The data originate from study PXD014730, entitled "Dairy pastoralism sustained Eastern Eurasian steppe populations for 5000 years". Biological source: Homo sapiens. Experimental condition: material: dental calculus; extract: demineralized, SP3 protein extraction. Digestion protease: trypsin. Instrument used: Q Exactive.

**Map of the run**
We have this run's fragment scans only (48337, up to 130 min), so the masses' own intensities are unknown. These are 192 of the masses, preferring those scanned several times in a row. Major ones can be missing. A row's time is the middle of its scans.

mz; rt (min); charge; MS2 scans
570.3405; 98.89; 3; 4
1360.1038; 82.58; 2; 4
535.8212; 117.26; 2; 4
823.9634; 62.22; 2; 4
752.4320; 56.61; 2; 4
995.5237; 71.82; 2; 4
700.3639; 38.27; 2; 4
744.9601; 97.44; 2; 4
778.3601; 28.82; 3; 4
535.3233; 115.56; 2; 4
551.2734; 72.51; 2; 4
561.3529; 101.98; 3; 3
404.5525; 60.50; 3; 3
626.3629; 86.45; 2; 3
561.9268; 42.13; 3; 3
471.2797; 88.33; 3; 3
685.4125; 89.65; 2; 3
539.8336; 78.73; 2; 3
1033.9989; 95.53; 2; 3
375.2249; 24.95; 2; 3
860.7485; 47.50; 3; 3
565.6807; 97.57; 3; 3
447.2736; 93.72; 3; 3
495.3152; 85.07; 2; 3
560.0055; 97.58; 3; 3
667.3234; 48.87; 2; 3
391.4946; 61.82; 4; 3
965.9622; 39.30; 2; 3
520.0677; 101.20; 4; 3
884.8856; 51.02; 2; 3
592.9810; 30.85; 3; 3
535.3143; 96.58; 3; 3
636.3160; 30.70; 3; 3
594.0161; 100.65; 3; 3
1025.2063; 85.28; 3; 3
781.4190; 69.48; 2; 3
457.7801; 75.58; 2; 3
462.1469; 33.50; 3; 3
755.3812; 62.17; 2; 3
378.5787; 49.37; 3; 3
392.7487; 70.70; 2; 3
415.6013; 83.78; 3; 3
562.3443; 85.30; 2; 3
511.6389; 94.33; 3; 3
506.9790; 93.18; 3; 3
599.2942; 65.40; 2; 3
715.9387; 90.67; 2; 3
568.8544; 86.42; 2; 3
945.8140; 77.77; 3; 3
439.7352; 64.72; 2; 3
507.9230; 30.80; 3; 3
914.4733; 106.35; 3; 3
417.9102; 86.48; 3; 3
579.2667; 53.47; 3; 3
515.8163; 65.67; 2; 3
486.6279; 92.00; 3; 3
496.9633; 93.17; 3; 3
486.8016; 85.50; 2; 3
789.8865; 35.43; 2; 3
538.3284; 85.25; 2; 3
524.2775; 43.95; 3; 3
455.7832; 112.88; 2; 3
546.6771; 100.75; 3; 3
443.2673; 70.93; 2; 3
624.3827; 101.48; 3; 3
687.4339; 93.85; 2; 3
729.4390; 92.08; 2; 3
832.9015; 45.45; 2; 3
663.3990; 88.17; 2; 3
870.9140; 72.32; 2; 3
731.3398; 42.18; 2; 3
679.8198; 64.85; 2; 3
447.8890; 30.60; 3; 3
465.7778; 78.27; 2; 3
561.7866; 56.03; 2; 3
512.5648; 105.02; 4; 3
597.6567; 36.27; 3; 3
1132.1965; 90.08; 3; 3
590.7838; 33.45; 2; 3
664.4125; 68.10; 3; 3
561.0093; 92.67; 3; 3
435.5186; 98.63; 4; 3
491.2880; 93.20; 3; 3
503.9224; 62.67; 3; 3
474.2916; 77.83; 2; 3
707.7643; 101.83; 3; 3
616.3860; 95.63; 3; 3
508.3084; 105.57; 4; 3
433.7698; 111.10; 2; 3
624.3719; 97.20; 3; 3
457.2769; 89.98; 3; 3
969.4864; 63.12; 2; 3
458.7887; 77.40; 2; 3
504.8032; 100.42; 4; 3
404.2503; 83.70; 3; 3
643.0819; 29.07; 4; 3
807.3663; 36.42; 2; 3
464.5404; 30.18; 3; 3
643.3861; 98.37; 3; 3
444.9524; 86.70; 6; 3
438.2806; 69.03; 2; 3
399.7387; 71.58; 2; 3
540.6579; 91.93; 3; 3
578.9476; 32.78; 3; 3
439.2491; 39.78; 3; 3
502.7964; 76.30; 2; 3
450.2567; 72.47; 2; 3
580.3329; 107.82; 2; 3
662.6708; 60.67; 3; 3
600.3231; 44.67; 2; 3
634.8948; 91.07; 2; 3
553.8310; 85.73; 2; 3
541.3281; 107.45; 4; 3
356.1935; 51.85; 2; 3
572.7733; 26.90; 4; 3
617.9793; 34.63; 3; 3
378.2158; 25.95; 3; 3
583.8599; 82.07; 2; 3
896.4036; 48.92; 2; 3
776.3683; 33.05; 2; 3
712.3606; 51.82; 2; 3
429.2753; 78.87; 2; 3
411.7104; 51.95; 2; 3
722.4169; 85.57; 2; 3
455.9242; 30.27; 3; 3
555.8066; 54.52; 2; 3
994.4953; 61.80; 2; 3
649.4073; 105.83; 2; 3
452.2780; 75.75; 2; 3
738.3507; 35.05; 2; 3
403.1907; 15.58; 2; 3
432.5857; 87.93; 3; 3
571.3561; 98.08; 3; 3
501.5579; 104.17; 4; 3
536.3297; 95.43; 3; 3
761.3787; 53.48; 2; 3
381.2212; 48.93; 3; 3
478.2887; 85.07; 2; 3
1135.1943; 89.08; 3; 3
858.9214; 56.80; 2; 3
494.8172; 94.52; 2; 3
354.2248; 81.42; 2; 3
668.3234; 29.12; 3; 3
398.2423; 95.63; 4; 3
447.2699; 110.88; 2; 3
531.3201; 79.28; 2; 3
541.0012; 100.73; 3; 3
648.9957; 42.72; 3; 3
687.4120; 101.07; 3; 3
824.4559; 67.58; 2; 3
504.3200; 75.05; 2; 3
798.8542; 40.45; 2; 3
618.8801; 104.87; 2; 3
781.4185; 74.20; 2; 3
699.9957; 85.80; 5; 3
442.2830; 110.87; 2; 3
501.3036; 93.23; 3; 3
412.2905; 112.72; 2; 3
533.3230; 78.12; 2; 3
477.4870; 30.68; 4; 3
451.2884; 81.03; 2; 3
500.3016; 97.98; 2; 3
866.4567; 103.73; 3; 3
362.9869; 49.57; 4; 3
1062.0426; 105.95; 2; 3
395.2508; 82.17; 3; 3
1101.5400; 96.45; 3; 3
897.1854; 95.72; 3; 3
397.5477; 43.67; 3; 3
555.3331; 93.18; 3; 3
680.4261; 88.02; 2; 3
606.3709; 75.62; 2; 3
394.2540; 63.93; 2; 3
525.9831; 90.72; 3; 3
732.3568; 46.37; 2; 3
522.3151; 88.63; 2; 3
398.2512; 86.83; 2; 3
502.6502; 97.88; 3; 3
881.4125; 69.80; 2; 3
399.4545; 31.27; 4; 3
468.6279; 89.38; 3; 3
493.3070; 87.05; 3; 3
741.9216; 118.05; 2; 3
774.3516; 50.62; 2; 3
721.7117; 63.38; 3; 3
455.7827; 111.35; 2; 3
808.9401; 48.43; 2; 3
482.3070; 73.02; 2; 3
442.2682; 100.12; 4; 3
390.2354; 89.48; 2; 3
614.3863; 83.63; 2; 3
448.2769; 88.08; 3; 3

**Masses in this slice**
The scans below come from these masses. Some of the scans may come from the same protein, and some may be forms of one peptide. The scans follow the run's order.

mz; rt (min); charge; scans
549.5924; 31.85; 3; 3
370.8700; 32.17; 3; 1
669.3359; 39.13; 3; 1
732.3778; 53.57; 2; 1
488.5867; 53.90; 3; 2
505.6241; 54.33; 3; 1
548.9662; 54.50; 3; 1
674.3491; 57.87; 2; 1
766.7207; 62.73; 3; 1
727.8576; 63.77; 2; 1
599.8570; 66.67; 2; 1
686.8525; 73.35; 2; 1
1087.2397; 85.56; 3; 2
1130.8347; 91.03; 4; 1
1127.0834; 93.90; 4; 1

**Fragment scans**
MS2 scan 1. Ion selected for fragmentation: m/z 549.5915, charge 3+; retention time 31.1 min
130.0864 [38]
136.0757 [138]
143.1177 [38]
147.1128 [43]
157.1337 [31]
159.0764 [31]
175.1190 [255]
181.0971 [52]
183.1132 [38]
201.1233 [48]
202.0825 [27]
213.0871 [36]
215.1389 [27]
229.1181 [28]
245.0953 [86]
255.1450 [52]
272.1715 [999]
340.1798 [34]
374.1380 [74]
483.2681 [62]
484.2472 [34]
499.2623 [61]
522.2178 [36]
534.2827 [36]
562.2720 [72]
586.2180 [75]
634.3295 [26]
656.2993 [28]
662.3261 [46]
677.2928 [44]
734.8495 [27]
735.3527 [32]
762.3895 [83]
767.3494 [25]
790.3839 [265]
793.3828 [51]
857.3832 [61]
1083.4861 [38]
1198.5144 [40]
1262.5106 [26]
Labelled peaks:
  175.12 y1
  272.17 y2
  484.25 y4
  857.38 y7
  229.12 b2
  499.26 b4
  662.33 b5
  790.38 b6
  255.15 y2-NH3
  793.38 y7-CH4SO
  201.12 a2
  634.33 a5
  762.39 a6
  213.09 int PN(+0.98)
  245.10 int PM(+15.99)
  374.14 int PM(+15.99)E
  562.27 int NRYQ
  586.22 int PM(+15.99)EPN(+0.98)
  136.08 imm(Y)
Proposed peptide: LDNRYQPM(+15.99)EPN(+0.98)PR
Confidence: fairly high
Other contenders: LDNRYQP(+15.99)MEPN(+0.98)PR (very low)

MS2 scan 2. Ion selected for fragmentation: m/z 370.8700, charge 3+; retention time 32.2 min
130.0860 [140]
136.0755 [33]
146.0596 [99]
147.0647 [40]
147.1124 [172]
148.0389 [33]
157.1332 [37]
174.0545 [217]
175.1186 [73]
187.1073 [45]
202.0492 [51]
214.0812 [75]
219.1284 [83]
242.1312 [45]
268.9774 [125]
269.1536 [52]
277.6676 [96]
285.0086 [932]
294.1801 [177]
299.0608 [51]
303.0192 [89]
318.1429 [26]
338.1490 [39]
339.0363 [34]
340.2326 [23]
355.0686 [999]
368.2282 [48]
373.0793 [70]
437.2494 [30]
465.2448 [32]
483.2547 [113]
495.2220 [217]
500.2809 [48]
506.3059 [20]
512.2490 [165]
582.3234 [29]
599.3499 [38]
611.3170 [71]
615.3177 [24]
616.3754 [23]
Labelled peaks:
  147.11 y1
  294.18 y2
  512.25 y3
  611.32 y4
  500.28 b5
  599.35 b6
  130.09 y1-NH3
  495.22 y3-NH3
  368.23 b4-NH3
  483.25 b5-NH3
  242.13 b5-NH3 2+
  582.32 b6-NH3
Proposed peptide: KKGADVW(+31.99)FK
Confidence: fairly high
Other contenders: none

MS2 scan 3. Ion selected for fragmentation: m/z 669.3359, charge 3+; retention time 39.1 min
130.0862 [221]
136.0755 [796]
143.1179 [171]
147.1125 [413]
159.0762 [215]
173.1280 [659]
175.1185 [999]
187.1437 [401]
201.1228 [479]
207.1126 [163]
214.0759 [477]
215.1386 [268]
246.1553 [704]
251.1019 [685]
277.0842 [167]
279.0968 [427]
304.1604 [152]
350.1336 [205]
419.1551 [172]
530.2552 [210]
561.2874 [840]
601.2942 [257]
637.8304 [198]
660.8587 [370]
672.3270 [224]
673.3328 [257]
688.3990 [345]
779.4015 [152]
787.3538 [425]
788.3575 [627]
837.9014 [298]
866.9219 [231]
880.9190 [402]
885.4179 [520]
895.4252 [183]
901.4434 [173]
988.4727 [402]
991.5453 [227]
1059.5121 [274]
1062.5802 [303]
Labelled peaks:
  175.12 y1
  246.16 y2
  779.40 y6
  561.29 y9 2+
  201.12 b2
  885.42 b7
  880.92 b14 2+
  837.90 y13-NH3 2+
  173.13 a2
  136.08 imm(Y)
Proposed peptide: SLNP(+15.99)RWDGERLYQEAR
Confidence: very low
Other contenders: SLNPRW(+15.99)DGERLYQEAR (very low)

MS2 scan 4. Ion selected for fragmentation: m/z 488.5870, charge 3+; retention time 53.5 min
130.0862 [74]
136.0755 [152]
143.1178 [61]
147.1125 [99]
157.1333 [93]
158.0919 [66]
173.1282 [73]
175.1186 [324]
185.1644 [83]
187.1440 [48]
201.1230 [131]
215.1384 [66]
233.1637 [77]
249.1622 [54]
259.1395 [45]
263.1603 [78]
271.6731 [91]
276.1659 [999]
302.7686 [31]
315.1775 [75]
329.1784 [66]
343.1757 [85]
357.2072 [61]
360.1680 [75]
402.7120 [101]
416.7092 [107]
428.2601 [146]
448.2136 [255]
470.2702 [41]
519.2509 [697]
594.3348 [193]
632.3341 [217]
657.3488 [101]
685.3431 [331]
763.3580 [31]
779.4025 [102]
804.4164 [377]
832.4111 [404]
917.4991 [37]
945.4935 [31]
Labelled peaks:
  175.12 y1
  276.17 y2
  448.21 y4
  519.25 y5
  632.33 y6
  779.40 y7
  315.18 b3
  158.09 b3 2+
  428.26 b4
  263.16 b5 2+
  685.34 b6
  343.18 b6 2+
  832.41 b7
  416.71 b7 2+
  945.49 b8
  259.14 y2-NH3
  657.35 a6
  804.42 a7
  917.50 a8
Proposed peptide: SARIPC(+57.02)FLAGDTR
Confidence: high
Other contenders: none

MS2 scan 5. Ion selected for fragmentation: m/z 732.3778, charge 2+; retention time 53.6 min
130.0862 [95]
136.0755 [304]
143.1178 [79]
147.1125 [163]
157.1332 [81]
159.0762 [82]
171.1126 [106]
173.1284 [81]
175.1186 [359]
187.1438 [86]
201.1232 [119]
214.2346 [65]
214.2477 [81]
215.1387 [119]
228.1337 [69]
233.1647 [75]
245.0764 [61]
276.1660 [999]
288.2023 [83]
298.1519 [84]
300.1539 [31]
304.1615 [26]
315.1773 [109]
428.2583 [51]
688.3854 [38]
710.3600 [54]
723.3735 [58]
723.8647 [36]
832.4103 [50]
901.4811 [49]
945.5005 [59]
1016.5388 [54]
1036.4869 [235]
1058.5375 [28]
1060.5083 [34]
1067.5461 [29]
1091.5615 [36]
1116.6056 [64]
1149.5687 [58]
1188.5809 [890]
The same neutral mass as scan 4, at another charge and at about the same time. Recurring here: scan 4's b3, b4, b7, b8, y1 and y2.
Labelled peaks:
  175.12 y1
  276.17 y2
  1036.49 y9
  1149.57 y10
  159.08 b2
  315.18 b3
  428.26 b4
  832.41 b7
  945.50 b8
  1016.54 b9
  1188.58 b11
  298.15 b3-NH3
  723.37 parent-H2O 2+
  723.86 parent-NH3 2+
Proposed peptide: SARIPC(+57.02)FLAGDTR
Confidence: high
Other contenders: none

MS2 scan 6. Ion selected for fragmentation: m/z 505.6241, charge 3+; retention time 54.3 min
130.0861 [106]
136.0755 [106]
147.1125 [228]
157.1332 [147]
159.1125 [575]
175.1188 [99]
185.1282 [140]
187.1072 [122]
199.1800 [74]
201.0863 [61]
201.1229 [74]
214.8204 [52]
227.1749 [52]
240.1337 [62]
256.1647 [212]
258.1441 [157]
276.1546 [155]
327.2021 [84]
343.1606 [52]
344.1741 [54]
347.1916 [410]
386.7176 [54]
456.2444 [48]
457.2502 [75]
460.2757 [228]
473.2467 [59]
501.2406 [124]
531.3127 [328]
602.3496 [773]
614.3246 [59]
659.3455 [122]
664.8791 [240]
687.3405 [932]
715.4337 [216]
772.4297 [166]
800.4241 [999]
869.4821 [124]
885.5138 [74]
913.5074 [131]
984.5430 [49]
Labelled peaks:
  147.11 y1
  602.35 y5
  715.43 y6
  258.14 b2
  687.34 b6
  344.17 b6 2+
  800.42 b7
  913.51 b8
  457.25 b8 2+
  130.09 y1-NH3
  240.13 b2-H2O
  199.18 int LL-CO
  227.17 int LL
  327.20 int LVN
  343.16 int EVN
  456.24 int LVNE
Proposed peptide: KEVNDTLLVNELK
Confidence: low
Other contenders: none

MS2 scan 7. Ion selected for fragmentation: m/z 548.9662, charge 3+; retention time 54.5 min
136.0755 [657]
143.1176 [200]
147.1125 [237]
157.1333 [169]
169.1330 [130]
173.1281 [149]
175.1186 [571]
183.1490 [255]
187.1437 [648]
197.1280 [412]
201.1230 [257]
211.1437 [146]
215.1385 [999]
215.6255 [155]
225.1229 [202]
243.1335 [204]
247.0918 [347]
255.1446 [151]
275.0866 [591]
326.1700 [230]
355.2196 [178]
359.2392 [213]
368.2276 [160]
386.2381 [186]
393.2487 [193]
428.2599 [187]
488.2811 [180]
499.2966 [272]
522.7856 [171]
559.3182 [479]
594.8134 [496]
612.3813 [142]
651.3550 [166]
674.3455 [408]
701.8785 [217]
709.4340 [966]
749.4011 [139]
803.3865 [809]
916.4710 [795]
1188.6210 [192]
Labelled peaks:
  175.12 y1
  359.24 y3
  488.28 y4
  559.32 y5
  674.35 y6
  803.39 y7
  916.47 y8
  522.79 y9 2+
  1188.62 y11
  594.81 y11 2+
  651.36 y12 2+
  701.88 y13 2+
  243.13 b2
  225.12 b2-H2O
  326.17 b3-H2O
  215.14 a2
  386.24 int IGSK
Proposed peptide: ELTIGSKLQ(+0.98)DAEIAR
Confidence: high
Other contenders: none

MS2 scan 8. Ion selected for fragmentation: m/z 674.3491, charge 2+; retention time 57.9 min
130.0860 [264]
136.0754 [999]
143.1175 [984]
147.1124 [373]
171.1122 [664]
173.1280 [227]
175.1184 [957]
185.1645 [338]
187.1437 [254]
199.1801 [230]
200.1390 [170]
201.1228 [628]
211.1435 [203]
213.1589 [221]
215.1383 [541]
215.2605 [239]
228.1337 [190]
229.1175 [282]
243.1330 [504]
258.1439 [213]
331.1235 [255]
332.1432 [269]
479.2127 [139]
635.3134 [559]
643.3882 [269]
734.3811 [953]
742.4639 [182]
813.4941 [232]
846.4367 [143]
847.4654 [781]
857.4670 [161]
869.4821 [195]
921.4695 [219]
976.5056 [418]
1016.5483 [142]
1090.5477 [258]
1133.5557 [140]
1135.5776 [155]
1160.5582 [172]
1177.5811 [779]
Labelled peaks:
  332.14 y3
  479.21 y4
  635.31 y5
  734.38 y6
  847.47 y7
  976.51 y8
  1090.55 y9
  1177.58 y10
  171.11 b2
  258.14 b3
  869.48 b8
  1016.55 b9
  1160.56 y10-NH3
  143.12 a2
  185.16 int IV-CO
  213.16 int IV
  215.14 int EI-CO
  243.13 int EI
  331.12 int SNE
Proposed peptide: AVSNEIVRFPTD
Confidence: high
Other contenders: none

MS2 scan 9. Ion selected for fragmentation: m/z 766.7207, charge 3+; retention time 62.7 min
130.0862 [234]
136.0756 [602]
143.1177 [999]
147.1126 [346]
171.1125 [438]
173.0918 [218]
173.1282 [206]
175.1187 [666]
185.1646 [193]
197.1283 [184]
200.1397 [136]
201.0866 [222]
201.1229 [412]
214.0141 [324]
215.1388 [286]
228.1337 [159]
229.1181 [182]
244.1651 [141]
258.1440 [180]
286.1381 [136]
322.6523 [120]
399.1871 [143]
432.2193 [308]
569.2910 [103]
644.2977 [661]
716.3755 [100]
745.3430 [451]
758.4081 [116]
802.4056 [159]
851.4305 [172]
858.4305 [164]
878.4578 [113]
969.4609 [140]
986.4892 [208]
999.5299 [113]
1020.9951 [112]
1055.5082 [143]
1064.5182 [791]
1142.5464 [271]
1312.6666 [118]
Labelled peaks:
  175.12 y1
  432.22 y3
  644.30 y5
  322.65 y5 2+
  745.34 y6
  858.43 y7
  986.49 y8
  851.43 y14 2+
  1021.00 y17 2+
  1064.52 y18 2+
  171.11 b2
  258.14 b3
  999.53 b9
  969.46 y8-NH3
  1055.51 y18-H2O 2+
  143.12 a2
  197.13 int LT-H2O
  215.14 int LT
Proposed peptide: AVSN(-17.03)EIVRFPTDQLTPDQER
Confidence: medium
Other contenders: none

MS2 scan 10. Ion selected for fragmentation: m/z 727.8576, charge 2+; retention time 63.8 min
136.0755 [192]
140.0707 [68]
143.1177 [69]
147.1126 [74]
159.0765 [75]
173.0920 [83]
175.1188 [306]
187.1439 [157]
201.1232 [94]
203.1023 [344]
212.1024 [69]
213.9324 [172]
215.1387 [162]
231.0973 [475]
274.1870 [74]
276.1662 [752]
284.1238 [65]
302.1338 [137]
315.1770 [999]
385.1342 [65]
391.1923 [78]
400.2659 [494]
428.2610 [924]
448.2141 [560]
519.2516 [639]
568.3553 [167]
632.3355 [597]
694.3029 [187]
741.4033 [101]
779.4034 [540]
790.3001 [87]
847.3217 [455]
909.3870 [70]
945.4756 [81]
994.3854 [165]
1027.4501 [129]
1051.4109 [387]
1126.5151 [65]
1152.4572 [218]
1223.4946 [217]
Compared with scan 4, the neutral mass is about 9.04 Da lighter. Shared peaks include scan 4's b3, b4, y1, y2, y4, y5, y6 and y7.
Labelled peaks:
  175.12 y1
  276.17 y2
  391.19 y3
  448.21 y4
  519.25 y5
  632.34 y6
  779.40 y7
  1027.45 y9
  159.08 b2
  315.18 b3
  428.26 b4
  400.27 a4
Proposed peptide: SARIPC(+47.98)FLAGDTR
Confidence: fairly high
Other contenders: none

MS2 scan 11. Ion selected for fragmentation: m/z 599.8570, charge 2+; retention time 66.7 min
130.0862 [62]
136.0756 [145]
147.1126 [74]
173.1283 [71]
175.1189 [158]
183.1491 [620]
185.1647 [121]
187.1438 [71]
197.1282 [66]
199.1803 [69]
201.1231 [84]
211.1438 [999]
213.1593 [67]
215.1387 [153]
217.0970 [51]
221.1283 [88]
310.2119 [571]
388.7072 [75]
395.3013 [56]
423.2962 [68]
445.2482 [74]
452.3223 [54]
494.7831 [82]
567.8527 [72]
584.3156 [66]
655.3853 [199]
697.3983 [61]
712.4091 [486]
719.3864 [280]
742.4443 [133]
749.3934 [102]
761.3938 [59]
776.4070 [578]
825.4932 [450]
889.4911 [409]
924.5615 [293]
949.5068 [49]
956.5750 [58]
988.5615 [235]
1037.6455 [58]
Labelled peaks:
  147.11 y1
  719.39 y6
  776.41 y7
  388.71 y7 2+
  889.49 y8
  445.25 y8 2+
  988.56 y9
  494.78 y9 2+
  211.14 b2
  310.21 b3
  423.30 b4
  130.09 y1-NH3
  655.39 y6-CH4SO
  712.41 y7-CH4SO
  825.49 y8-CH4SO
  924.56 y9-CH4SO
  1037.65 y10-CH4SO
  183.15 a2
  395.30 a4
  567.85 parent-CH4SO 2+
  185.16 int LV-CO
  213.16 int LV
Proposed peptide: PLVLGPTAM(+15.99)RK
Confidence: medium
Other contenders: PLVLGP(+15.99)TAMRK (very low)

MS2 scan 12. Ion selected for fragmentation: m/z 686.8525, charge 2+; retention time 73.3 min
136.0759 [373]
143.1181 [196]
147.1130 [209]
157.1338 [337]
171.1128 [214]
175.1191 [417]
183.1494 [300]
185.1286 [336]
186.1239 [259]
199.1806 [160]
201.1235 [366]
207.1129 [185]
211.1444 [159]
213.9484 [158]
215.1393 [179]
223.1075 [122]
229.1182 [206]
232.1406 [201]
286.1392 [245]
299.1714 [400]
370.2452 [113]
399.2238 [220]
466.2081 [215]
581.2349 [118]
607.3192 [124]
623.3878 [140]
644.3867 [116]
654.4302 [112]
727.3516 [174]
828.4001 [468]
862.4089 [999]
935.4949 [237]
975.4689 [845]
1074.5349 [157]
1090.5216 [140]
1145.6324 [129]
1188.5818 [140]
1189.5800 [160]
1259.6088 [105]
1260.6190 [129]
Labelled peaks:
  727.35 y6
  828.40 y7
  975.47 y8
  1074.53 y9
  1188.58 y10
  1259.61 y11
  185.13 b2
  299.17 b3
  157.13 a2
  136.08 imm(Y)
  1189.58 y10 isotope
  1260.62 y11 isotope
Proposed peptide: IANVFTNAFRYG
Confidence: high
Other contenders: none

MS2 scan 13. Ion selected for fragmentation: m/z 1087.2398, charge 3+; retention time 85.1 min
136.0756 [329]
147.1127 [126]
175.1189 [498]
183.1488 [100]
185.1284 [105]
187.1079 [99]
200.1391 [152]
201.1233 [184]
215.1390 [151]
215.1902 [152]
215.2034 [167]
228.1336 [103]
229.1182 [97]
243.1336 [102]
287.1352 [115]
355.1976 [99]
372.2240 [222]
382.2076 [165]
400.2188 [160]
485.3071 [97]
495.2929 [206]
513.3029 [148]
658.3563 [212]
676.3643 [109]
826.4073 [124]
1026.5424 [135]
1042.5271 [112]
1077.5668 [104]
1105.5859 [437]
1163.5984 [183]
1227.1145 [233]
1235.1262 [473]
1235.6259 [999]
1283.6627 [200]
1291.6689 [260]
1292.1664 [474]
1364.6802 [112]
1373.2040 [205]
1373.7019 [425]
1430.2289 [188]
Labelled peaks:
  147.11 y1
  676.36 y6
  1105.59 y10
  382.21 b4
  495.29 b5
  1292.17 b25 2+
  658.36 y6-H2O
  1373.70 y26-H2O 2+
  1430.23 y27-H2O 2+
  1283.66 b25-NH3 2+
Proposed peptide: GVPQIEVTFDIDANGILNVSAVDKSTGKENK selected as M+1
Confidence: low
Other contenders: GVPQIEVTFDIDAN(+0.98)GILNVSAVDKSTGKENK (very low)

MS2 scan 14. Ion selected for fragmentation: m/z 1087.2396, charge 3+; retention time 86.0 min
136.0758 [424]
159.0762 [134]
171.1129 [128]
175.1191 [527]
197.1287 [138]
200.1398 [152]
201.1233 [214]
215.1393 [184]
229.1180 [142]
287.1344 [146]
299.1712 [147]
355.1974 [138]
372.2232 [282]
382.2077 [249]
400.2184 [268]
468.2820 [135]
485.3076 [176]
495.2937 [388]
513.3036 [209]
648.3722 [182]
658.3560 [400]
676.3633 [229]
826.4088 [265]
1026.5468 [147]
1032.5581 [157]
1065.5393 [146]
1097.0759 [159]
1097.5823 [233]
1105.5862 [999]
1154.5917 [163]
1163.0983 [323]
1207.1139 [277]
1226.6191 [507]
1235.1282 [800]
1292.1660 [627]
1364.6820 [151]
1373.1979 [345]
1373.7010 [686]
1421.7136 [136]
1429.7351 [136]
Labelled peaks:
  676.36 y6
  1105.59 y10
  382.21 b4
  495.29 b5
  1292.17 b25 2+
  658.36 y6-H2O
  1373.70 y26-H2O 2+
Proposed peptide: GVPQIEVTFDIDANGILNVSAVDKSTGKENK selected as M+1
Confidence: low
Other contenders: GVPQIEVTFDIDAN(+0.98)GILNVSAVDKSTGKENK (very low)

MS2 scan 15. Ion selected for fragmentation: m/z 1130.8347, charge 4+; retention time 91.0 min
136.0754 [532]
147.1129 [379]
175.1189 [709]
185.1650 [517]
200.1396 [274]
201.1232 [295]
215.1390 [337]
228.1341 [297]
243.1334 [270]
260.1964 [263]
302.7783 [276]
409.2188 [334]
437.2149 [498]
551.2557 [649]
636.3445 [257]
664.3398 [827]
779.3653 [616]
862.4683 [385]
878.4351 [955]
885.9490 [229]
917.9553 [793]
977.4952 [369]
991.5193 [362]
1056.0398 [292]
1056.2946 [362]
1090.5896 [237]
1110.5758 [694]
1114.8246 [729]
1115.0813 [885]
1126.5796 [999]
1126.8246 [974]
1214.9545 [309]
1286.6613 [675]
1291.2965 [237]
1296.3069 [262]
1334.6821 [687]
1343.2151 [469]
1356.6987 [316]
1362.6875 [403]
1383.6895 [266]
Labelled peaks:
  175.12 y1
  664.34 y5
  779.37 y6
  878.44 y7
  991.52 y8
  1356.70 y24 2+
  228.13 b2
  200.14 a2
Proposed peptide: NLLEM(+15.99)TFEC(+57.02)QNLGKLTTVQIGHDNSGLLAKWLVDC(+57.02)VMVR selected as M+1
Confidence: low
Other contenders: NLLEMTFEC(+57.02)QNLGKLTTVQIGHDNSGLLAKW(+15.99)LVDC(+57.02)VMVR selected as M+1 (very low)

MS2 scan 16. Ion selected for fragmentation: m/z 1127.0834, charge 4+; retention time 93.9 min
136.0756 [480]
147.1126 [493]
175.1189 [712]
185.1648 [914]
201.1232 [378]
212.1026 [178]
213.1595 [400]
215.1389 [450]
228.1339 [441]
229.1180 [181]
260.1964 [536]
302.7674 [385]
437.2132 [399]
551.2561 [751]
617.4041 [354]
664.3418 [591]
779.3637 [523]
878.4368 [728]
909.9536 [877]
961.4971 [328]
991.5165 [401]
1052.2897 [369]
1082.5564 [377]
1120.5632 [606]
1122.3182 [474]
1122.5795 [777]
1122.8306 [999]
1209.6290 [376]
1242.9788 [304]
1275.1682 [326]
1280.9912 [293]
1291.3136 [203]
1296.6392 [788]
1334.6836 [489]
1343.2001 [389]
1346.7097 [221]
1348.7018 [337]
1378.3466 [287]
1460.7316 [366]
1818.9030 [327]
Labelled peaks:
  175.12 y1
  779.36 y6
  878.44 y7
  991.52 y8
  1122.58 y30 3+
  228.13 b2
  1818.90 y32-H2O 2+
  1122.32 parent-NH3 4+
Proposed peptide: NLLEMTFEC(+57.02)QNLGKLTTVQIGHDNSGLLAKWLVDC(+57.02)VMVR selected as M+2
Confidence: low
Other contenders: none

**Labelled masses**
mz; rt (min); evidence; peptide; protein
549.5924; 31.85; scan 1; LDNRYQPM(+15.99)EPN(+0.98)PR (site uncertain); MPO
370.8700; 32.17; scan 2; KKGADVW(+31.99)FK; S100A8
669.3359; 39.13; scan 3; SLNP(+15.99)RWDGERLYQEAR (only a guess); MPO, if the peptide is right
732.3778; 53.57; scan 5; SARIPC(+57.02)FLAGDTR; MPO (or a close relative)
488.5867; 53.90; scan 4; SARIPC(+57.02)FLAGDTR; MPO (or a close relative)
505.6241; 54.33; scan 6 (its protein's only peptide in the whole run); KEVNDTLLVNELK (uncertain); POSTN, if the peptide is right (rests on one peptide)
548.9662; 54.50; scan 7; ELTIGSKLQ(+0.98)DAEIAR; S100A6
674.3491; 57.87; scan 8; AVSNEIVRFPTD; MPO
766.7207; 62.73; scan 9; AVSN(-17.03)EIVRFPTDQLTPDQER (uncertain); MPO, if the peptide is right
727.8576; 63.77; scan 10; SARIPC(+47.98)FLAGDTR; MPO (or a close relative)
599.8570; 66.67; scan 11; PLVLGPTAM(+15.99)RK (site uncertain); MPO
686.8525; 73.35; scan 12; IANVFTNAFRYG; MPO
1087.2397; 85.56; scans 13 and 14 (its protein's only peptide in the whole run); GVPQIEVTFDIDANGILNVSAVDKSTGKENK selected as M+1 (uncertain); HSPA8, if the peptide is right (rests on one peptide)
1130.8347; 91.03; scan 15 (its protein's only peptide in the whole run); NLLEM(+15.99)TFEC(+57.02)QNLGKLTTVQIGHDNSGLLAKWLVDC(+57.02)VMVR selected as M+1 (only a guess); DENND5B, if the peptide is right (rests on one peptide)
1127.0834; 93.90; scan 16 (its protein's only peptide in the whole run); NLLEMTFEC(+57.02)QNLGKLTTVQIGHDNSGLLAKWLVDC(+57.02)VMVR selected as M+2 (only a guess); DENND5B, if the peptide is right (rests on one peptide)

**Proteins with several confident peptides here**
- Scans 1, 4, 5, 8, 10, 11 and 12: 5 peptides of Myeloperoxidase (MPO, P05164). These scans cover residues 229-240, 393-405, 464-474, 490-501 and 512-524 of its 745 residues. 1 of the peptides could also come from a close relative. Scans 3 and 9 may belong here too.